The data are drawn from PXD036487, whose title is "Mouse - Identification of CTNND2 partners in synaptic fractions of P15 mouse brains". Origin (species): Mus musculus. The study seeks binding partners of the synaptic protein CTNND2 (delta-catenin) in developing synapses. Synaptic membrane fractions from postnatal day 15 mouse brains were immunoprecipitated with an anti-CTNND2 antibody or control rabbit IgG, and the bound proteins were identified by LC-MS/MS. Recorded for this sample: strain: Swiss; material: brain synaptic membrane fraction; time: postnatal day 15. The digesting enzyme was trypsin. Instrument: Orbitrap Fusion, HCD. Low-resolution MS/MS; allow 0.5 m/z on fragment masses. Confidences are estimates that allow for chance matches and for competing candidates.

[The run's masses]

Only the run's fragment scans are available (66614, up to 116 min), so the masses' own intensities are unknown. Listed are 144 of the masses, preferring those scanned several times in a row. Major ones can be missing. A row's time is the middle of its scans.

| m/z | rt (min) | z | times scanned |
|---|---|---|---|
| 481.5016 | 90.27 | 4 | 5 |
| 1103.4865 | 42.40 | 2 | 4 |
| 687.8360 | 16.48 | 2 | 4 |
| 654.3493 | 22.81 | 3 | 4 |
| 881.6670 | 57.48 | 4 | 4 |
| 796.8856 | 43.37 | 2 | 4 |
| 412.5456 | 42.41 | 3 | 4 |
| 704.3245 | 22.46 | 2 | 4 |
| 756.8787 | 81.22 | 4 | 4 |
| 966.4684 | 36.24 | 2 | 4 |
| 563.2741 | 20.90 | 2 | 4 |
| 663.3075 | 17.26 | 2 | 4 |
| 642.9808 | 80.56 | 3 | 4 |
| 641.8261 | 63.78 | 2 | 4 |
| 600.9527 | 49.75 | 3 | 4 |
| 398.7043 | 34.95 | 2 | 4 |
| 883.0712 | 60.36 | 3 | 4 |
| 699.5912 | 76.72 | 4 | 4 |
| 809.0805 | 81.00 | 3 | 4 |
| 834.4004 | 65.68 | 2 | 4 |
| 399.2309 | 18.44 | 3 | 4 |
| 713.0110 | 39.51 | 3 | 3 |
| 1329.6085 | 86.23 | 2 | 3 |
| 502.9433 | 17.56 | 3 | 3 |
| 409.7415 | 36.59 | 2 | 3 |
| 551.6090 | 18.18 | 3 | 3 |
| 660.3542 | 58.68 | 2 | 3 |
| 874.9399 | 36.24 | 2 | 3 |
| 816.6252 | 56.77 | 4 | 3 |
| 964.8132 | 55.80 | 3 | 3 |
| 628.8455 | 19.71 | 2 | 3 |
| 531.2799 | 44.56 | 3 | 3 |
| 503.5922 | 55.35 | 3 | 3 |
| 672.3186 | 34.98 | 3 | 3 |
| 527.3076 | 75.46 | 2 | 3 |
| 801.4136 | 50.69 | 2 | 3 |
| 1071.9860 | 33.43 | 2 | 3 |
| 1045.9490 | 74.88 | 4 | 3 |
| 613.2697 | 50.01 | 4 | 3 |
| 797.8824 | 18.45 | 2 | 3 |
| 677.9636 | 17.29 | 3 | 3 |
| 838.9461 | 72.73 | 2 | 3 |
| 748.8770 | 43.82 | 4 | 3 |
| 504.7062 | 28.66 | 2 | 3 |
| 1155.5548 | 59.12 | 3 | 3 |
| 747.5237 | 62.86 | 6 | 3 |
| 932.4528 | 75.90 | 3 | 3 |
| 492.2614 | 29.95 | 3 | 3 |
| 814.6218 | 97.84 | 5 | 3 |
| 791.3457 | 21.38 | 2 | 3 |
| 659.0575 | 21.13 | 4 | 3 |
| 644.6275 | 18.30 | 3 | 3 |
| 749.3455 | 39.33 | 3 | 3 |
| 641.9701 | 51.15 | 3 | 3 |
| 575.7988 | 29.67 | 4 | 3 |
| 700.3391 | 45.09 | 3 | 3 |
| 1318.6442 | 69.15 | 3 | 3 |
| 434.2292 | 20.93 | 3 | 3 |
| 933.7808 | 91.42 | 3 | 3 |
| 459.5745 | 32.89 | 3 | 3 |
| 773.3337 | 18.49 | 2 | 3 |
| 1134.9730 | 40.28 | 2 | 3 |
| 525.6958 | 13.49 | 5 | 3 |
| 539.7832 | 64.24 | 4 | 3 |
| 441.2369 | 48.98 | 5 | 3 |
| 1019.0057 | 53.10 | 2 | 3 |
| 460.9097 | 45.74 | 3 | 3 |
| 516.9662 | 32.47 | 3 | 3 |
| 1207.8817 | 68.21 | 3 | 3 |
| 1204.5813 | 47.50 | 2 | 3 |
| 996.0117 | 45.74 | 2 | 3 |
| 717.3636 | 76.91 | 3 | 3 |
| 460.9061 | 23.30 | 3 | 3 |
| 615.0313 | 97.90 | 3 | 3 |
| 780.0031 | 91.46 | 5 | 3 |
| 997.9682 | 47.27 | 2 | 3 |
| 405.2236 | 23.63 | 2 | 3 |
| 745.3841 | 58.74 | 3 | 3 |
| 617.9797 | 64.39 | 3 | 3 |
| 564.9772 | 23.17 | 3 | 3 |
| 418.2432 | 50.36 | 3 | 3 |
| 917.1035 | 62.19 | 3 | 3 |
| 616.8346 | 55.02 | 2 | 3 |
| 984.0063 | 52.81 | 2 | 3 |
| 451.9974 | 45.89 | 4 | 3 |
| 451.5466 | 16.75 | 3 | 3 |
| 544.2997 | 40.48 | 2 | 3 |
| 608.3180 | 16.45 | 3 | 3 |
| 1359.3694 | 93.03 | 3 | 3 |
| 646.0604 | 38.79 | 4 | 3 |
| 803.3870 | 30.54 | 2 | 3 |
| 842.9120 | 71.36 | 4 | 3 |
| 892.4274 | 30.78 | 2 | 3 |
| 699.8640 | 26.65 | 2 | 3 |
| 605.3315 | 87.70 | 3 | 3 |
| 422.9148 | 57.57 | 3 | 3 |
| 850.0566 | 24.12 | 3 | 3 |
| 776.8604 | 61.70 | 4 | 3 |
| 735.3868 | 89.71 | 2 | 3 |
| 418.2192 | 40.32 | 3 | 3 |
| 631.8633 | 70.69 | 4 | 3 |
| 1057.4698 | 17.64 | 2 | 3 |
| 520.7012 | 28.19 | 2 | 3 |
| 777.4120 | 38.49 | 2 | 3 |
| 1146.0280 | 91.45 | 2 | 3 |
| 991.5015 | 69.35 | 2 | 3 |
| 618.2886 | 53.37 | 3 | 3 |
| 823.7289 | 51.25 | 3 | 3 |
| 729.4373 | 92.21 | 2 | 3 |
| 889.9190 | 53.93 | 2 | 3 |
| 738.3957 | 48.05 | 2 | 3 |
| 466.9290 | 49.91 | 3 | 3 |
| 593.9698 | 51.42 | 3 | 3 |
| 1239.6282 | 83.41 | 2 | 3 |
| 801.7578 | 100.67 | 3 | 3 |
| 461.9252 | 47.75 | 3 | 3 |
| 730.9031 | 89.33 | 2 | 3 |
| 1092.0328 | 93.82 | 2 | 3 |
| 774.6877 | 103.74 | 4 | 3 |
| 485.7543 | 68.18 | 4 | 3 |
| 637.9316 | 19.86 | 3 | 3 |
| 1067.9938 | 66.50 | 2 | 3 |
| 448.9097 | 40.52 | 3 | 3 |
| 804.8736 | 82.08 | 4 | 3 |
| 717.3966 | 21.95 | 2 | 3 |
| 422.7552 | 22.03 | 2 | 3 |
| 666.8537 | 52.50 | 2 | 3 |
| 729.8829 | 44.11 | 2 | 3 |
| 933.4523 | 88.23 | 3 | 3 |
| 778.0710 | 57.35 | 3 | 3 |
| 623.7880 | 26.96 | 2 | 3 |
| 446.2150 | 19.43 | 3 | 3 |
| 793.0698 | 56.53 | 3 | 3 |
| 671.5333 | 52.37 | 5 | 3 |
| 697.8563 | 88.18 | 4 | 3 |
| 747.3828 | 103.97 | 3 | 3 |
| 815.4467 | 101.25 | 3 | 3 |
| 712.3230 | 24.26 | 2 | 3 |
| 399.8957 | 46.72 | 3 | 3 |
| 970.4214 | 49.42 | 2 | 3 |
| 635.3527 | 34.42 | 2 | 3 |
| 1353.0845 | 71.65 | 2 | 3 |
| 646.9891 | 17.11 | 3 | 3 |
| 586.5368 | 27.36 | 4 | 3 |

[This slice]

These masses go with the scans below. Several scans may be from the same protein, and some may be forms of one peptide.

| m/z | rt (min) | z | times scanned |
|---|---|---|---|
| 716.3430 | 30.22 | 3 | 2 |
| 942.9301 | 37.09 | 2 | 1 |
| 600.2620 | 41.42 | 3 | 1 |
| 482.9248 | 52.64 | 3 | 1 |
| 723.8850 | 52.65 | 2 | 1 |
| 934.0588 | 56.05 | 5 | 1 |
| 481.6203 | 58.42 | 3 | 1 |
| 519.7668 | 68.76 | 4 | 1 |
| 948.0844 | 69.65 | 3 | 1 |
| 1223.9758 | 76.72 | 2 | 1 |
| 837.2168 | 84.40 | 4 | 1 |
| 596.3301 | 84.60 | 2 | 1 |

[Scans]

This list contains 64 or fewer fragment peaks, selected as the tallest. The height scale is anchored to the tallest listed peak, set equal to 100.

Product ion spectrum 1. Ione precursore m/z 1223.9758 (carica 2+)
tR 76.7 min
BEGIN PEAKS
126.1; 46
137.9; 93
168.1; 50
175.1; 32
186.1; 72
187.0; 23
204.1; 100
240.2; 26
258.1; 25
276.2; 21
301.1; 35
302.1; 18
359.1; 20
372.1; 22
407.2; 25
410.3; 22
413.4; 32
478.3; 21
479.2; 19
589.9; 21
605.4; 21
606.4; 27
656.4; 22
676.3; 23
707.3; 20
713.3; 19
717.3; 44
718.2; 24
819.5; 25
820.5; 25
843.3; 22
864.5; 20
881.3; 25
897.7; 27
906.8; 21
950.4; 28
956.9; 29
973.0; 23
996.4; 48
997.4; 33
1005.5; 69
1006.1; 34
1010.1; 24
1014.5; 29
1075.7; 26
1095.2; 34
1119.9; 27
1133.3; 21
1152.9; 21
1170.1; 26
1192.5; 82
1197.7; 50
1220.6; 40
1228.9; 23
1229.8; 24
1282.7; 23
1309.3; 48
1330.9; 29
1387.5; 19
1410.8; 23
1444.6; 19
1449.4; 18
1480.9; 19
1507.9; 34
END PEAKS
What each peak is: 276.2 = y2+; 407.2 = y3+; 478.3 = y4+; 606.4 = y5+; 707.3 = y6+; 881.3 = y8+; 996.4 = y9+; 1095.2 = y10+; 186.1 = b2+; 301.1 = b3+; 258.1 = y2-H2O+; 168.1 = b2-H2O+; 997.4 = y9+ M+1
Proposed peptides: {"NADMSEDM[Oxidation]QQDAVDCATQAMEK": "75%", "NADM[Oxidation]SEDMQQDAVDCATQAMEK": "25%"}
From: Dynein light chain 2, cytoplasmic (Dynll2, Q9D0M5)

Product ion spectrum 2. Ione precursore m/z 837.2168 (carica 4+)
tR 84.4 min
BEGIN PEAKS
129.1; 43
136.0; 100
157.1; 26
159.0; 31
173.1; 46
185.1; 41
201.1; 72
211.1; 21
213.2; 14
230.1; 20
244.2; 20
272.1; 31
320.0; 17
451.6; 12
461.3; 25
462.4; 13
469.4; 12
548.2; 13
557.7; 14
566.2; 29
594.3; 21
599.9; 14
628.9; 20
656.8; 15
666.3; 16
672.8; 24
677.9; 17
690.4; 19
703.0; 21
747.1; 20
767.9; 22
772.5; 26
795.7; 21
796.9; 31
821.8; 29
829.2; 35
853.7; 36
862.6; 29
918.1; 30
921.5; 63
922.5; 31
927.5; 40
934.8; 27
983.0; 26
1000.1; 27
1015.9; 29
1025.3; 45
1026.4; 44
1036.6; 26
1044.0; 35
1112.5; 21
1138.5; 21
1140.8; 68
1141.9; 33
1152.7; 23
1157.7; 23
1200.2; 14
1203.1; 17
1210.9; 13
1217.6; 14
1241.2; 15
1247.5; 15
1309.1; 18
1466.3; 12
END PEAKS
What each peak is: -
Proposed peptides: unidentified

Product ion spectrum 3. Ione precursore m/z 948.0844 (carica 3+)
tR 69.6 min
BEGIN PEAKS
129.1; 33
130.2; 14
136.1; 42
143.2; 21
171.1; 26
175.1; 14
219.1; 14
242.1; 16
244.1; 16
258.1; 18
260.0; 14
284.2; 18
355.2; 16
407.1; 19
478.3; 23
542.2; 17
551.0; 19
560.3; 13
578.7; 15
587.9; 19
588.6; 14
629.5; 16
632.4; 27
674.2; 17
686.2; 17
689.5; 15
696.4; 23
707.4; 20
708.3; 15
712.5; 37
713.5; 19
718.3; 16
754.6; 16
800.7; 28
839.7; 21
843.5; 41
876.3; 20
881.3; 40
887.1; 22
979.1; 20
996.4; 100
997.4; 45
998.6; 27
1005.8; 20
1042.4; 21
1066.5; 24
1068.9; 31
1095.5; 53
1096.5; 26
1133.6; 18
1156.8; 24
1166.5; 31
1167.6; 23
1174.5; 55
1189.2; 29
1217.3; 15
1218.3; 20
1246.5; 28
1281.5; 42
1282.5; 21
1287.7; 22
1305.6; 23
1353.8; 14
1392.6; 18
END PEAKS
What each peak is: 407.1 = y3+; 478.3 = y4+; 707.4 = y6+; 881.3 = y8+; 996.4 = y9+; 1095.5 = y10+; 1166.5 = y11+; 1281.5 = y12+; 171.1 = b2+; 284.2 = b3+; 712.5 = b7+; 843.5 = b8+; 1174.5 = b11+; 587.9 = b11++; 1305.6 = b12+; 1068.9 = b20++; 129.1 = y1-H2O+; 1392.6 = y13-NH3+; 696.4 = y13-H2O++; 1287.7 = b12-H2O+; 713.5 = b7+ M+1; 997.4 = y9+ M+1; 1096.5 = y10+ M+1; 1167.6 = y11+ M+1; 1282.5 = y12+ M+1
Proposed peptides: {"AVIKNADMSEDMQQDAVDCATQAMEK": "99%"}
From: Dynein light chain 2, cytoplasmic (Dynll2, Q9D0M5)

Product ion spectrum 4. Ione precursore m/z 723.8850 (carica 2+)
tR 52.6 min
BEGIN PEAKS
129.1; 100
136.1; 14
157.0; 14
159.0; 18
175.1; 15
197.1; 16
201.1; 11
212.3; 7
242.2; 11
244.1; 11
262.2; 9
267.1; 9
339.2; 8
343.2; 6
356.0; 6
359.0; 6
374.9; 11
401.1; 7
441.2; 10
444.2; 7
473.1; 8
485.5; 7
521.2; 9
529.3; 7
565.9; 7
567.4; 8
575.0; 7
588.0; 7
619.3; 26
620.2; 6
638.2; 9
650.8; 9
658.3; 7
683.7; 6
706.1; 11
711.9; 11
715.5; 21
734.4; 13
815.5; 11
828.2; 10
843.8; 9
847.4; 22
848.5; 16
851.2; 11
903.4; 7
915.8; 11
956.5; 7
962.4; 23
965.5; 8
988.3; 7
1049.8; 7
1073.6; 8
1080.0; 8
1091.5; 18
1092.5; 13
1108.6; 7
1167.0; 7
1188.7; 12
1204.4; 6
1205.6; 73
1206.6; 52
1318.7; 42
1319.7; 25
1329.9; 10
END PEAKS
What each peak is: 175.1 = y1+; 262.2 = y2+; 619.3 = y5+; 734.4 = y6+; 847.4 = y7+; 962.4 = y8+; 1091.5 = y9+; 1205.6 = y10+; 1318.7 = y11+; 242.2 = b2+; 157.0 = y1-H2O+; 244.1 = y2-H2O+; 1073.6 = y9-H2O+; 650.8 = y11-H2O++; 339.2 = b3-NH3+; 620.2 = y5+ M+1; 1092.5 = y9+ M+1; 1206.6 = y10+ M+1; 1319.7 = y11+ M+1
Proposed peptides: {"KINEDIDLMISR": "99%"}
From: Myocyte-specific enhancer factor 2C (Mef2c, Q8CFN5)

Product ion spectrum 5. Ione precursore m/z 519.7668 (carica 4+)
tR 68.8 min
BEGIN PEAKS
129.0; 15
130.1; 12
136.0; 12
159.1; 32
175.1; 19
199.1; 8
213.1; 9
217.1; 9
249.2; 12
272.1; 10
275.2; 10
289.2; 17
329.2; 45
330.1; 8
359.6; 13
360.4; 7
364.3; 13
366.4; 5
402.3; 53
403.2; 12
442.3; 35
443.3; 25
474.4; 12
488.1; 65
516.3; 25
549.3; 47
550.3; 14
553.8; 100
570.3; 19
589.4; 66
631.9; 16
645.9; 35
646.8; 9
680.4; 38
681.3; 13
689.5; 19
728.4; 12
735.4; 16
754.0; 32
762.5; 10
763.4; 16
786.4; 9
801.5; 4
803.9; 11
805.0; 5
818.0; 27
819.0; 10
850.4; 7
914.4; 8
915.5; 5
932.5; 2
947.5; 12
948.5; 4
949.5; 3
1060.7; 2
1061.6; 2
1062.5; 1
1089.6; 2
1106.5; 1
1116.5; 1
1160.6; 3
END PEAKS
What each peak is: 175.1 = y1+; 272.1 = y2+; 329.2 = y3+; 442.3 = y4+; 570.3 = y5+; 786.4 = y7+; 366.4 = b6++; 1106.5 = b9+; 553.8 = b9++; 589.4 = b10++; 645.9 = b11++; 689.5 = b12++; 754.0 = b13++; 818.0 = b14++; 1089.6 = b9-NH3+; 1160.6 = b10-NH3+; 680.4 = b12-H2O++
Proposed peptides: {"SRDTDRFLDALSEQLGPR": "99%"}
From: Delphilin (Grid2ip, Q0QWG9)

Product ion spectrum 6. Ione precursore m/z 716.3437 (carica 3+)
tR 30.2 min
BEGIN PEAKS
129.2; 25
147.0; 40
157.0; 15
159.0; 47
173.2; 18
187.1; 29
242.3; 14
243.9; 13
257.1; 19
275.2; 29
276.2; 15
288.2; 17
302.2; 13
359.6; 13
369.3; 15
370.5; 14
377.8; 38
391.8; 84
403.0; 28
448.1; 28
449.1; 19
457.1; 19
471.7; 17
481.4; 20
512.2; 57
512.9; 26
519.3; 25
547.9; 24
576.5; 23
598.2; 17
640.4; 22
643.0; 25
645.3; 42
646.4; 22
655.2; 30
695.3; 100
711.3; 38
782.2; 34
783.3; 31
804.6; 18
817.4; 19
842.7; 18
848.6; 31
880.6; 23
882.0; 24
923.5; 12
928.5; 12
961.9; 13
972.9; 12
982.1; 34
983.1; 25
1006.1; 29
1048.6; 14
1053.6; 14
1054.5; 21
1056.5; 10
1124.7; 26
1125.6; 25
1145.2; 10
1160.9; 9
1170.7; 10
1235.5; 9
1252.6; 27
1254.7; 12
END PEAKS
What each peak is: -
Proposed peptides: unknown

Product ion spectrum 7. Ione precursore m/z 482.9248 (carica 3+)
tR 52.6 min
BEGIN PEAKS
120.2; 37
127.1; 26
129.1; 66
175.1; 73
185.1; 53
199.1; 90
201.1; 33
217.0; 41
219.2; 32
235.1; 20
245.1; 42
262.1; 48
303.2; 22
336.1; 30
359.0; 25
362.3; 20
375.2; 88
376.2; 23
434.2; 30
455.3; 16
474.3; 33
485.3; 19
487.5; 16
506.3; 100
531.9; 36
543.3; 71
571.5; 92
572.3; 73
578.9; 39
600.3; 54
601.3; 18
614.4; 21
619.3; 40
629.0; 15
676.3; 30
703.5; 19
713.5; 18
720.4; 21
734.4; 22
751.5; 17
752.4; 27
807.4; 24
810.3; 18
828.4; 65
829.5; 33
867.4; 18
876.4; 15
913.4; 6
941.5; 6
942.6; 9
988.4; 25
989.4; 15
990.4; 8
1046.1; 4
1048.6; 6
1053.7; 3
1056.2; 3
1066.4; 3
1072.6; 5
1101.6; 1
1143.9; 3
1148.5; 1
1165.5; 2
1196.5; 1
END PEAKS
Same neutral mass as scan 4, at another charge and at about the same time. Shared peaks include that scan's y1+, y2+, y5+ and y6+.
What each peak is: 175.1 = y1+; 262.1 = y2+; 375.2 = y3+; 506.3 = y4+; 619.3 = y5+; 734.4 = y6+; 485.3 = b4+; 600.3 = b5+; 713.5 = b6+; 828.4 = b7+; 941.5 = b8+; 1072.6 = b9+; 245.1 = y2-NH3+; 810.3 = b7-H2O+; 376.2 = y3+ M+1; 601.3 = b5+ M+1; 829.5 = b7+ M+1
Proposed peptides: {"KINEDIDLMISR": "99%"}
From: Myocyte-specific enhancer factor 2C (Mef2c, Q8CFN5)

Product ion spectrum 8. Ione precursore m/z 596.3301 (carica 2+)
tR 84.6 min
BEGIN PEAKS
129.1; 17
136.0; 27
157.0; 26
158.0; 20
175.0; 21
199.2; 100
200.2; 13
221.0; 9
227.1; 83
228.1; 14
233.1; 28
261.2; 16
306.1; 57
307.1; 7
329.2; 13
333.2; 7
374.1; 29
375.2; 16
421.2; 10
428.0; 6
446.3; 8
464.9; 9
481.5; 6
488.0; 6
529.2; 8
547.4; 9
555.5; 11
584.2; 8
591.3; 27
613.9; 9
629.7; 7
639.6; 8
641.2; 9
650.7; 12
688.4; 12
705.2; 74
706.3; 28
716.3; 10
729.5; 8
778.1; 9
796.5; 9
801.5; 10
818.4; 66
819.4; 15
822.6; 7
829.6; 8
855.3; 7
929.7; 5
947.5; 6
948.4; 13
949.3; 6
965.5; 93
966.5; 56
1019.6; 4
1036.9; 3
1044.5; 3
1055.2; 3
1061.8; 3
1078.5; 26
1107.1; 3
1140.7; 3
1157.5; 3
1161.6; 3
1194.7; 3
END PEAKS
What each peak is: 175.0 = y1+; 306.1 = y2+; 421.2 = y3+; 591.3 = y5+; 705.2 = y6+; 818.4 = y7+; 965.5 = y8+; 1078.5 = y9+; 227.1 = b2+; 374.1 = b3+; 157.0 = y1-H2O+; 947.5 = y8-H2O+; 948.4 = y8-NH3+; 584.2 = b5-NH3+; 199.2 = a2+; 706.3 = y6+ M+1; 819.4 = y7+ M+1; 949.3 = y8-NH3+ M+1; 966.5 = y8+ M+1
Proposed peptides: {"ILFLNGLDMR": "99%"}
From: Delphilin (Grid2ip, Q0QWG9)

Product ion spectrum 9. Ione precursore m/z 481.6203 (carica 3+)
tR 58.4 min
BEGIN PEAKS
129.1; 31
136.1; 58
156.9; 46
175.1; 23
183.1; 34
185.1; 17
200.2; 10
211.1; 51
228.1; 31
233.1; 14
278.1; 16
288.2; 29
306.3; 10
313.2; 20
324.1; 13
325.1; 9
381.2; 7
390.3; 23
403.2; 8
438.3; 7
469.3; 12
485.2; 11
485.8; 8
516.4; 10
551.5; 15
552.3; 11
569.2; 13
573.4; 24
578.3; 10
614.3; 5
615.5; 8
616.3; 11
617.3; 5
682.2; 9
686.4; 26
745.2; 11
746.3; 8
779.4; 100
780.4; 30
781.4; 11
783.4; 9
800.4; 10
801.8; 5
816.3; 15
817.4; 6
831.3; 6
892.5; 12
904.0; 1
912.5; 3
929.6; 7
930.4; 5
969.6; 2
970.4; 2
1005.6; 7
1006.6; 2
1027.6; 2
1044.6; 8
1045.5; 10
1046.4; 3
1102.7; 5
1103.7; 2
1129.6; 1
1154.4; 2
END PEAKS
What each peak is: 175.1 = y1+; 569.2 = y4+; 682.2 = y5+; 779.4 = y6+; 390.3 = y6++; 892.5 = y7+; 1005.6 = y8+; 1102.7 = y9+; 228.1 = b3+; 438.3 = b5+; 200.2 = a3+; 313.2 = a4+; 780.4 = y6+ M+1; 1006.6 = y8+ M+1; 1103.7 = y9+ M+1
Proposed peptides: {"IGGLPLIPIQHER": "99%"}
From: Arf-GAP with Rho-GAP domain, ANK repeat and PH domain-containing protein 2 (Arap2, Q8BZ05)

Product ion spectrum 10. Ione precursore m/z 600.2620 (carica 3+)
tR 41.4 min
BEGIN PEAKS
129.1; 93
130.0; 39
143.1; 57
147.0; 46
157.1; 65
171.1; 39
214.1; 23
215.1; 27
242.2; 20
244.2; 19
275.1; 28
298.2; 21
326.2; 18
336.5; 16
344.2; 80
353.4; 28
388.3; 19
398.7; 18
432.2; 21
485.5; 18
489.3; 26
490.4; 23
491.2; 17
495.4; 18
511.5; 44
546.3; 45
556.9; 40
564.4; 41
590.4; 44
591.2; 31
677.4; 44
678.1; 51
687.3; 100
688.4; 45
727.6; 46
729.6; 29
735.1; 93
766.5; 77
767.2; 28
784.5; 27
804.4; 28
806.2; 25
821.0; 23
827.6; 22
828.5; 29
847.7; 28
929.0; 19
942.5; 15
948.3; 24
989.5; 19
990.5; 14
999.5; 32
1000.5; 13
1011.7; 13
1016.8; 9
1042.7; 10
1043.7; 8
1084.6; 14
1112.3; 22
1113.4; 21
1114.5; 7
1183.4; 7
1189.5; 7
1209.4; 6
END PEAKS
What each peak is: -
Proposed peptides: no reliable match

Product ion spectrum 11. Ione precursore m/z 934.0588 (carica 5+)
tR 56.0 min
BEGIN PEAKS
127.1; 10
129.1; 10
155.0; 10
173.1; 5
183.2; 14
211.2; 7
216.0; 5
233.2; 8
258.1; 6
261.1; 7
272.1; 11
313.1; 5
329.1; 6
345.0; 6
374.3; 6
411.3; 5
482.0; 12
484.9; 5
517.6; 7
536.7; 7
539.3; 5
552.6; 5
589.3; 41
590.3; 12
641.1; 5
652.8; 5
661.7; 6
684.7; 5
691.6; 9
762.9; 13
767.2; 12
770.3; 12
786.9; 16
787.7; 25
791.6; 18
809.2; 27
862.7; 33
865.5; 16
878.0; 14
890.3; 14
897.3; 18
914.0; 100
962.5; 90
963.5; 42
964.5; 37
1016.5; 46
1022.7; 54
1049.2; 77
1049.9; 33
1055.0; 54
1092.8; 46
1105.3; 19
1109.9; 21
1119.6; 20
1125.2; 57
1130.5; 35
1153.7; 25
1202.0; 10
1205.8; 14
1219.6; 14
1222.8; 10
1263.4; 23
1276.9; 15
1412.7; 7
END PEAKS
What each peak is: -
Proposed peptides: no peptide assigned

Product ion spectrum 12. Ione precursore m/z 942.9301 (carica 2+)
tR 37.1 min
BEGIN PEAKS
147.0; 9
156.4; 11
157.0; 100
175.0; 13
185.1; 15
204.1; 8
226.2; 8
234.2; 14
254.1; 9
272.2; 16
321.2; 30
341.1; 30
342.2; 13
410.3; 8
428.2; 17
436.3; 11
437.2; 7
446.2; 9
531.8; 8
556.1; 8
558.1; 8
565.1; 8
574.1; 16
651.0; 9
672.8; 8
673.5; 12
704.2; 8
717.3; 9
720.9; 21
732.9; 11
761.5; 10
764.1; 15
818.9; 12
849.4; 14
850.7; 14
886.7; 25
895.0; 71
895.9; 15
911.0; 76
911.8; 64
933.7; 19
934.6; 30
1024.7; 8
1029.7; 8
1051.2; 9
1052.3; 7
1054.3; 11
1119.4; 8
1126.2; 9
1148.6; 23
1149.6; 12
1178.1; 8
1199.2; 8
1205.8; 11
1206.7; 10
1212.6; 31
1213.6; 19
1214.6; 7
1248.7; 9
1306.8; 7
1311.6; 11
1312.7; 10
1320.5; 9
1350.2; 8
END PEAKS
What each peak is: 147.0 = y1+; 234.2 = y2+; 321.2 = y3+; 436.3 = y4+; 565.1 = y5+; 849.4 = y8+; 1212.6 = y11+; 1311.6 = y12+; 764.1 = y14++; 886.7 = y17++; 185.1 = b2+; 272.2 = b3+; 446.2 = b5+; 574.1 = b6+; 673.5 = b7+; 1320.5 = b13+; 254.1 = b3-H2O+; 341.1 = b4-H2O+; 428.2 = b5-H2O+; 556.1 = b6-H2O+; 157.0 = a2+; 1213.6 = y11+ M+1; 1312.7 = y12+ M+1
Proposed peptides: {"[Acetyl]-AASSSQVSEM[Oxidation]KGVEDSSK": "99%"}
From: Proline-rich transmembrane protein 2 (Prrt2, E9PUL5)

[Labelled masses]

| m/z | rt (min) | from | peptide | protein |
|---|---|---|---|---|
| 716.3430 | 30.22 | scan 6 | unassigned | - |
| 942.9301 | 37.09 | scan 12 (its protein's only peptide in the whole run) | [Acetyl]-AASSSQVSEM[Oxidation]KGVEDSSK | Prrt2 (rests on one peptide) |
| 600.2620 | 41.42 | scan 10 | unassigned | - |
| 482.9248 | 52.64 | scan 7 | KINEDIDLMISR | Mef2c |
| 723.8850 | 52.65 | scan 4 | KINEDIDLMISR | Mef2c |
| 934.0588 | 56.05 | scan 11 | unassigned | - |
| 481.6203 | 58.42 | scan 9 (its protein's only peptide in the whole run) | IGGLPLIPIQHER | Arap2 (rests on one peptide) |
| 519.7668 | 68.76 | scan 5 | SRDTDRFLDALSEQLGPR | Grid2ip |
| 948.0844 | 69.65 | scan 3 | AVIKNADMSEDMQQDAVDCATQAMEK | Dynll2 |
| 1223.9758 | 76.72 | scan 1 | NADMSEDM[Oxidation]QQDAVDCATQAMEK (site uncertain) | Dynll2 |
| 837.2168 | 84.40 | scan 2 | unassigned | - |
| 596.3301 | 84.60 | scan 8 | ILFLNGLDMR | Grid2ip |

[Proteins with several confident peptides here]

- Scans 1 and 3: 2 peptides of Dynein light chain 2, cytoplasmic (Dynll2, Q9D0M5). These scans cover residues 6-31 of its 89 residues.
- Scans 5 and 8: 2 peptides of Delphilin (Grid2ip, Q0QWG9). These scans cover residues 310-319 and 668-685 of its 1203 residues.